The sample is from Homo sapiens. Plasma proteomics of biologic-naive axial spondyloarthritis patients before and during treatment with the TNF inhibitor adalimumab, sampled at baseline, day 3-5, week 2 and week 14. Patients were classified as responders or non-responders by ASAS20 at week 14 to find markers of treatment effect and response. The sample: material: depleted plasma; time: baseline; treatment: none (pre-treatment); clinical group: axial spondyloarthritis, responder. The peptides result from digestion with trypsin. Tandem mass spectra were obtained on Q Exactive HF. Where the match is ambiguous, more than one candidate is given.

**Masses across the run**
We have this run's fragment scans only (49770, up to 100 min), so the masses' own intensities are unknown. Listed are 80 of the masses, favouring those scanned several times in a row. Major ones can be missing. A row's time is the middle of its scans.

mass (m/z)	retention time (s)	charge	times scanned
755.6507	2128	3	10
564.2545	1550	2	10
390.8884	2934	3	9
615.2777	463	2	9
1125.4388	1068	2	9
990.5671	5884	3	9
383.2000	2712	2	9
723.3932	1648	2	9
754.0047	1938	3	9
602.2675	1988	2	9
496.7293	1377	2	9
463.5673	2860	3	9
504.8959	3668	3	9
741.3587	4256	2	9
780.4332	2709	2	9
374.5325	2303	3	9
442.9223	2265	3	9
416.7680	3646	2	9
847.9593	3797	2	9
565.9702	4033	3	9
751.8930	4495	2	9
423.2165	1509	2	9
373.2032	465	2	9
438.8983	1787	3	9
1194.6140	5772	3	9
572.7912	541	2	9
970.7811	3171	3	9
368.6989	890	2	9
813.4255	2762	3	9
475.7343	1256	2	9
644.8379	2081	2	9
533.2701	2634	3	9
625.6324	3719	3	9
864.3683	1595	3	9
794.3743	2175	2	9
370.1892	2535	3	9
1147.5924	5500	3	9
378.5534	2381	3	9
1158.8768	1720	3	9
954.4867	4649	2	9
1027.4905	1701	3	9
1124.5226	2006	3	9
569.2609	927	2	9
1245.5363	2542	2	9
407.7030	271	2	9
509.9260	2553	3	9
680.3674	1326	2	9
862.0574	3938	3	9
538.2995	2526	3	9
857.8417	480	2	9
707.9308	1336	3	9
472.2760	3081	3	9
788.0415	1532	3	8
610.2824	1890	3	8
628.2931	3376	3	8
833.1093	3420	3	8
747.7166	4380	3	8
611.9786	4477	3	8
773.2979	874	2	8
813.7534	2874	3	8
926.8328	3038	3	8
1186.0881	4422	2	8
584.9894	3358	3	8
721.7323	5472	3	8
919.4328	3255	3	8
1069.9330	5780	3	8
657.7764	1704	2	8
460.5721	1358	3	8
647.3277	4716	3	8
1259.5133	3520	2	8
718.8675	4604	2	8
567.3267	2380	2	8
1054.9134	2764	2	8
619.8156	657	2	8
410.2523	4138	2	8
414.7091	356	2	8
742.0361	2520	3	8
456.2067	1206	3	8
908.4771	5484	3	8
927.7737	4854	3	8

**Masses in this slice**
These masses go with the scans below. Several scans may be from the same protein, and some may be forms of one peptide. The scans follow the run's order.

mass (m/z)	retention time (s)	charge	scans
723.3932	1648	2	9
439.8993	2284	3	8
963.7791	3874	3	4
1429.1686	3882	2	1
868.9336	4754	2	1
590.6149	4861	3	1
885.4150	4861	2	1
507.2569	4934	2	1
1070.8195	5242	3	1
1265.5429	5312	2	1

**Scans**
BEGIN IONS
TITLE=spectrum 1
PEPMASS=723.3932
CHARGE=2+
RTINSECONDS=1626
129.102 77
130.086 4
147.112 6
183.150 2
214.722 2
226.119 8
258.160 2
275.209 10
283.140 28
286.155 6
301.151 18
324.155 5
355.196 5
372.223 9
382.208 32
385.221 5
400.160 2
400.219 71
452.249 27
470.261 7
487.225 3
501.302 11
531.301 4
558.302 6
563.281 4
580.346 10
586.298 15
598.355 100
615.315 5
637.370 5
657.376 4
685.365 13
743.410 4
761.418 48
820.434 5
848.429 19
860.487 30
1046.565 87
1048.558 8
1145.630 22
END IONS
Peak assignments: y1-H2O = 129.102, y1-NH3 = 130.086, y1 = 147.112, VW-CO internal = 258.160, y2 = 275.209, b3-H2O = 283.140, VW internal = 286.155, b3 = 301.151, PPE internal = 324.155, PEK internal = 355.196, a4 = 372.223, b4-H2O = 382.208, VWV internal = 385.221, b4 = 400.219, PPEK internal = 452.249, y4 = 501.302, a5 = 558.302, y5-H2O = 580.346, b5 = 586.298, y5 = 598.355, y10++ = 637.370, a6 = 657.376, b6 = 685.365, y6-H2O = 743.410, y6 = 761.418, a7 = 820.434, b7 = 848.429, y7 = 860.487, y8 = 1046.565, y9 = 1145.630
ID: GDKVWVYPPEKK (prob. 99%)
Protein: Hemopexin (HPX, P02790)

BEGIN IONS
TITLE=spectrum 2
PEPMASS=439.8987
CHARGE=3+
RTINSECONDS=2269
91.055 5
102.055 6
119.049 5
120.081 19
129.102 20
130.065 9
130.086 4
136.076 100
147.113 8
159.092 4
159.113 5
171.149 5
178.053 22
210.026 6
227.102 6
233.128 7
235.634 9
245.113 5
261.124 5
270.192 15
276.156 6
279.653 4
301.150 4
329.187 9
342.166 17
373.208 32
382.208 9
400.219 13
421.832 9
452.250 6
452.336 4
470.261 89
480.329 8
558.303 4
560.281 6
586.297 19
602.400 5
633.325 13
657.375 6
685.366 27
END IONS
Compared with scan 1, the neutral mass is about 128.10 Da lighter. The peaks in common include that scan's b3, b4, b5, b6 and y1. Shifted by that mass: that scan's y4 to 373.208 (y3 here), y5 to 470.261 (y4 here), y6 to 633.325 (y5 here).
Peak assignments: immonium E = 102.055, y1-H2O = 129.102, y1-NH3 = 130.086, immonium Y = 136.076, y1 = 147.113, immonium W = 159.092, PE internal = 227.102, YP-CO internal = 233.128, y4++ = 235.634, YP internal = 261.124, y2 = 276.156, b3 = 301.150, y3 = 373.208, b4-H2O = 382.208, b4 = 400.219, y4-H2O = 452.250, y4 = 470.261, a5 = 558.303, b5 = 586.297, y5 = 633.325, a6 = 657.375, b6 = 685.366
ID: GDKVWVYPPEK (prob. 99%)
Protein: Hemopexin (HPX, P02790)

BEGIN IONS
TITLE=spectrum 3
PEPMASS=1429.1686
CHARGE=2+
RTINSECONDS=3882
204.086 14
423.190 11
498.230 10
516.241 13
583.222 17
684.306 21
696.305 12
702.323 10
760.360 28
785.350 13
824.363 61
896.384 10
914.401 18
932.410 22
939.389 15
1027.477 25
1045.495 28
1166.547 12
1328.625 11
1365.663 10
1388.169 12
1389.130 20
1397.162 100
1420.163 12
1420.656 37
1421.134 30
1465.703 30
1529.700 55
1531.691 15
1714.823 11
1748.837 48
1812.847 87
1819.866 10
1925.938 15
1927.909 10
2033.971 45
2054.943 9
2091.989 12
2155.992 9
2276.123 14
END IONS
Peak assignments: y3 = 423.190, b6-H2O = 498.230, b6 = 516.241, y4 = 583.222, b7-H2O = 684.306, y5 = 696.305, b7 = 702.323, y7-CH4SO = 760.360, b8-H2O = 785.350, y7 = 824.363, b9-H2O = 914.401, b9 = 932.410, y8 = 939.389, b10-H2O = 1027.477, b10 = 1045.495, y10 = 1166.547, b12 = 1328.625, p-CH4SO++ = 1397.162, p-H2O++ = 1420.163, p-NH3++ = 1420.656, y13-CH4SO = 1465.703, y13 = 1529.700, y15-CH4SO = 1748.837, y15 = 1812.847, b16 = 1819.866, y16 = 1925.938, b18 = 2033.971
ID: SGAQATWTELPWPHEKVDGALC(+57.02)M(+15.99)EK (prob. 99%)
Protein: Hemopexin (HPX, P02790)

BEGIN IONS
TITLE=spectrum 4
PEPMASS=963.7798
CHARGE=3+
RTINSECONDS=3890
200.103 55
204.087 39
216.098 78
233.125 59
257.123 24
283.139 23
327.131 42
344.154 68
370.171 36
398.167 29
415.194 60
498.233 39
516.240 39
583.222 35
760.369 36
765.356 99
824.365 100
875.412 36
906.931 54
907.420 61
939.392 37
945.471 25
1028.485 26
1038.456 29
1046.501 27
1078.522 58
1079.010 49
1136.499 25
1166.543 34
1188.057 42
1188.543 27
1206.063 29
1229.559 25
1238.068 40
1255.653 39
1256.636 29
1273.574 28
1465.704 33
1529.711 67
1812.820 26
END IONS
Compared with scan 3, this peptide measures about 31.99 Da heavier. Shared peaks include scan 3's b6, y4, y7, y8, y10, y13 and y15.
Peak assignments: AQ internal = 200.103, b3 = 216.098, GAQ internal = 257.123, b4-NH3 = 327.131, b4 = 344.154, b5-NH3 = 398.167, b5 = 415.194, b6-H2O = 498.233, b6 = 516.240, y4 = 583.222, y7-CH4SO = 760.369, y13++ = 765.356, y7 = 824.365, y15++ = 906.931, y8 = 939.392, y9 = 1038.456, y18++ = 1078.522, y10 = 1166.543, y20-CH4SO++ = 1206.063, y20-NH3++ = 1229.559, y20++ = 1238.068, y21++ = 1273.574, y13-CH4SO = 1465.704, y13 = 1529.711, y15 = 1812.820
ID: SGAQATW(+31.99)TELPWPHEKVDGALC(+57.02)M(+15.99)EK (prob. 90%)
Protein: Hemopexin (HPX, P02790)

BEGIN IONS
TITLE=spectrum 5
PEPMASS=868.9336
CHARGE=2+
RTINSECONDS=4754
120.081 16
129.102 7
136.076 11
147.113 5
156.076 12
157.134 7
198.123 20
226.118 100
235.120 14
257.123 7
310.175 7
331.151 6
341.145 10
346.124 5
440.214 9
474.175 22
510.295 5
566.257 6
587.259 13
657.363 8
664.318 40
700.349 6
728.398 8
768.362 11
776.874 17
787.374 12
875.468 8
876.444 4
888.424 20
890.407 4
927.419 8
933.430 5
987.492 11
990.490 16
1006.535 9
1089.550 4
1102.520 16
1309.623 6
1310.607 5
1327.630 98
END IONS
Peak assignments: y1 = 156.076, a2 = 157.134, PQ-CO internal = 198.123, PQ internal = 226.118, y2 = 257.123, PQN(+0.98) internal = 341.145, PQN(+0.98)V internal = 440.214, y4 = 474.175, PQPQN(+0.98) internal = 566.257, y5 = 587.259, y12++ = 664.318, y6 = 700.349, y14-NH3++ = 768.362, y14++ = 776.874, y7 = 787.374, y8 = 888.424, y9 = 987.492, y10 = 1102.520, y12-H2O = 1309.623, y12-NH3 = 1310.607, y12 = 1327.630
ID: ALPQPQN(+0.98)VTSLLGC(+57.02)TH (prob. 95%)
Protein: Hemopexin (HPX, P02790)

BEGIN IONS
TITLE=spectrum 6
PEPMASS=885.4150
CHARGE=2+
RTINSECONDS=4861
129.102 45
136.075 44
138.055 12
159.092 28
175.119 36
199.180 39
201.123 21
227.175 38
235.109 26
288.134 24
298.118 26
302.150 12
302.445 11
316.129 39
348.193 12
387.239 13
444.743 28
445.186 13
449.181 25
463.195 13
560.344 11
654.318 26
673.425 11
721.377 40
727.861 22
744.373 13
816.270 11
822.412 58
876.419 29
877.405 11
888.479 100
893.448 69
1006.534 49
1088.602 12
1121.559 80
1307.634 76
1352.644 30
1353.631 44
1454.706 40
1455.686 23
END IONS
Peak assignments: immonium W = 159.092, y1 = 175.119, a2 = 288.134, b2-H2O = 298.118, b2 = 316.129, b3-H2O = 445.186, FWD internal = 449.181, b3 = 463.195, y11++ = 654.318, y6 = 721.377, y12++ = 727.861, y7 = 822.412, p-H2O++ = 876.419, y8 = 893.448, y9 = 1006.534, y10 = 1121.559, y11 = 1307.634, y12 = 1454.706
ID: EWFWDLATGTMKER (prob. 90%)
Protein: Hemopexin (HPX, P02790)

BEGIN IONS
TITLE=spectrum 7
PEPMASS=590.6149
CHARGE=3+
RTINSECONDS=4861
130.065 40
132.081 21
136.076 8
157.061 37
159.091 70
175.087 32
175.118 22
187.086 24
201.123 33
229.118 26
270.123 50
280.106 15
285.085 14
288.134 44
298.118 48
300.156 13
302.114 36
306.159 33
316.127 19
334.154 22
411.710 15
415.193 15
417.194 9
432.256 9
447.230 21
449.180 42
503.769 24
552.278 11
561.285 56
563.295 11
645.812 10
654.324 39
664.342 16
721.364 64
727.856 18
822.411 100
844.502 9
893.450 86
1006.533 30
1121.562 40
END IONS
The same neutral mass as scan 6, in a different charge state and at about the same time. The peaks in common include scan 6's y1, y6, y7, y8, y9, y10, y11++ and y12++.
Peak assignments: immonium W = 159.091, y1 = 175.118, DL-CO internal = 201.123, DL internal = 229.118, a2 = 288.134, b2-H2O = 298.118, DLA internal = 300.156, WD internal = 302.114, WF-CO internal = 306.159, b2 = 316.127, WF internal = 334.154, y7++ = 411.710, y3 = 432.256, y8++ = 447.230, FWD internal = 449.180, y9++ = 503.769, y10-H2O++ = 552.278, y10++ = 561.285, y4 = 563.295, y11-NH3++ = 645.812, y11++ = 654.324, y5 = 664.342, y6 = 721.364, y12++ = 727.856, y7 = 822.411, y8 = 893.450, y9 = 1006.533, y10 = 1121.562
ID: EWFWDLATGTMKER (prob. 99%)
Protein: Hemopexin (HPX, P02790)

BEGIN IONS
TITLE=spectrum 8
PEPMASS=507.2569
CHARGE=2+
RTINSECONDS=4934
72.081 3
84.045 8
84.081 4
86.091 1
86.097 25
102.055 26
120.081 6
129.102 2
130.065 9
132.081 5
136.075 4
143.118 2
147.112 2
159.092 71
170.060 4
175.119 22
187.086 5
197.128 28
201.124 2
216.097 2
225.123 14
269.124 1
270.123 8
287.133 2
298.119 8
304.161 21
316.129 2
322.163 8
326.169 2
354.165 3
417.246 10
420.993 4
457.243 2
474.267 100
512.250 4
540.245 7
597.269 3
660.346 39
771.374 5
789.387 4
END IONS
Peak assignments: a1 = 84.045, immonium L/I = 86.097, immonium E = 102.055, immonium W = 159.092, y1 = 175.119, a2 = 197.128, b2 = 225.123, y2-NH3 = 287.133, EW-H2O internal = 298.119, y2 = 304.161, EW internal = 316.129, y5-NH3++ = 322.163, a3 = 326.169, b3 = 354.165, y3 = 417.246, y4-NH3 = 457.243, y4 = 474.267, a4 = 512.250, b4 = 540.245, b5 = 597.269, y5 = 660.346, y6-H2O = 771.374, y6 = 789.387
ID: (-17.03)-QLEWGLER (prob. 99%)
Protein: Complement component C6 (C6, P13671)

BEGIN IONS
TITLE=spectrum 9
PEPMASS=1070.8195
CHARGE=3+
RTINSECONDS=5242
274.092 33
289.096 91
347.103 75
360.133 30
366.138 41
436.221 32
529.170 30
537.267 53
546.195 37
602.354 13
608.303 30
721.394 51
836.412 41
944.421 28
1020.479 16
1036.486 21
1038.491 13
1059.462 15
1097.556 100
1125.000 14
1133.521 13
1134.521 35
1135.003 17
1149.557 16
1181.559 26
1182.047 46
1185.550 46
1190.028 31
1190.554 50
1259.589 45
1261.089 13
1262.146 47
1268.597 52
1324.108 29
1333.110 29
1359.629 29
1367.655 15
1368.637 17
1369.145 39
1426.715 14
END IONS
Peak assignments: C(+57.02)Q internal = 289.096, b3 = 347.103, C(+57.02)QA internal = 360.133, y4 = 436.221, b5-NH3 = 529.170, y5 = 537.267, b5 = 546.195, y6 = 608.303, y7 = 721.394, y8 = 836.412, b9 = 944.421, y9-H2O = 1036.486, y18-H2O++ = 1125.000, y19-H2O++ = 1181.559, y19-NH3++ = 1182.047, y19++ = 1190.554, y21-H2O++ = 1259.589, y21++ = 1268.597, y22-H2O++ = 1324.108, y22++ = 1333.110, y23-H2O++ = 1359.629, y23++ = 1368.637, y23++ isotope = 1369.145
ID: GEC(+57.02)QAEGVLFFQGDREWFW(+31.99)DLATGTMK (prob. 20%); or GEC(+57.02)QAEGVLFFQGDREW(+31.99)FWDLATGTMK (prob. 15%)
Localization is not certain.
Protein: Hemopexin (HPX, P02790), if the peptide is right

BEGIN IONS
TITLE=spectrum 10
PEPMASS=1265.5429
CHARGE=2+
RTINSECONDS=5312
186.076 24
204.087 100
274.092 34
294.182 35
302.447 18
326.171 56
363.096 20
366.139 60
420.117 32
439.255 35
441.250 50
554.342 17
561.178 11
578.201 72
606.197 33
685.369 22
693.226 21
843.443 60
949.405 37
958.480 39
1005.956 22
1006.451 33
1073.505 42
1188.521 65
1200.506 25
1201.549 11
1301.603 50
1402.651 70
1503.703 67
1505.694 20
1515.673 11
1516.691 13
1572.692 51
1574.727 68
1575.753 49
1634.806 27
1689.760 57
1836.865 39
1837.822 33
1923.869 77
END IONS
Peak assignments: y2 = 294.182, b3 = 363.096, b4 = 420.117, y3 = 441.250, y4 = 554.342, a5 = 578.201, b5 = 606.197, y5 = 685.369, b6 = 693.226, y7 = 843.443, y8 = 958.480, y9 = 1073.505, y10 = 1188.521, y11 = 1301.603, y12 = 1402.651, y13 = 1503.703, y14 = 1574.727, y15 = 1689.760, y16 = 1836.865, y17 = 1923.869
ID: C(+57.02)SDGWSFDATTLDDN(+0.98)GTMLFFK selected as M+1 (prob. 90%)
Protein: Hemopexin (HPX, P02790)

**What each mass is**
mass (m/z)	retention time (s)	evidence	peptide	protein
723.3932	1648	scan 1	GDKVWVYPPEKK	HPX
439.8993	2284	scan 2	GDKVWVYPPEK	HPX
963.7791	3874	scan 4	SGAQATW(+31.99)TELPWPHEKVDGALC(+57.02)M(+15.99)EK	HPX
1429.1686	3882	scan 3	SGAQATWTELPWPHEKVDGALC(+57.02)M(+15.99)EK	HPX
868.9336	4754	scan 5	ALPQPQN(+0.98)VTSLLGC(+57.02)TH	HPX
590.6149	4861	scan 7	EWFWDLATGTMKER	HPX
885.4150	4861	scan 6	EWFWDLATGTMKER	HPX
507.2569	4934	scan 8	(-17.03)-QLEWGLER	C6
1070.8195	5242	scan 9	GEC(+57.02)QAEGVLFFQGDREWFW(+31.99)DLATGTMK (only a guess)	HPX, if the peptide is right
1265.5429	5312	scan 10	C(+57.02)SDGWSFDATTLDDN(+0.98)GTMLFFK selected as M+1	HPX

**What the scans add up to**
- Scans 1, 2, 3, 4, 5, 6, 7 and 10: 6 peptides of Hemopexin (HPX, P02790). These scans cover residues 50-71, 113-124, 167-180, 387-411 and 447-462 of its 462 residues. Scan 9 may belong here too.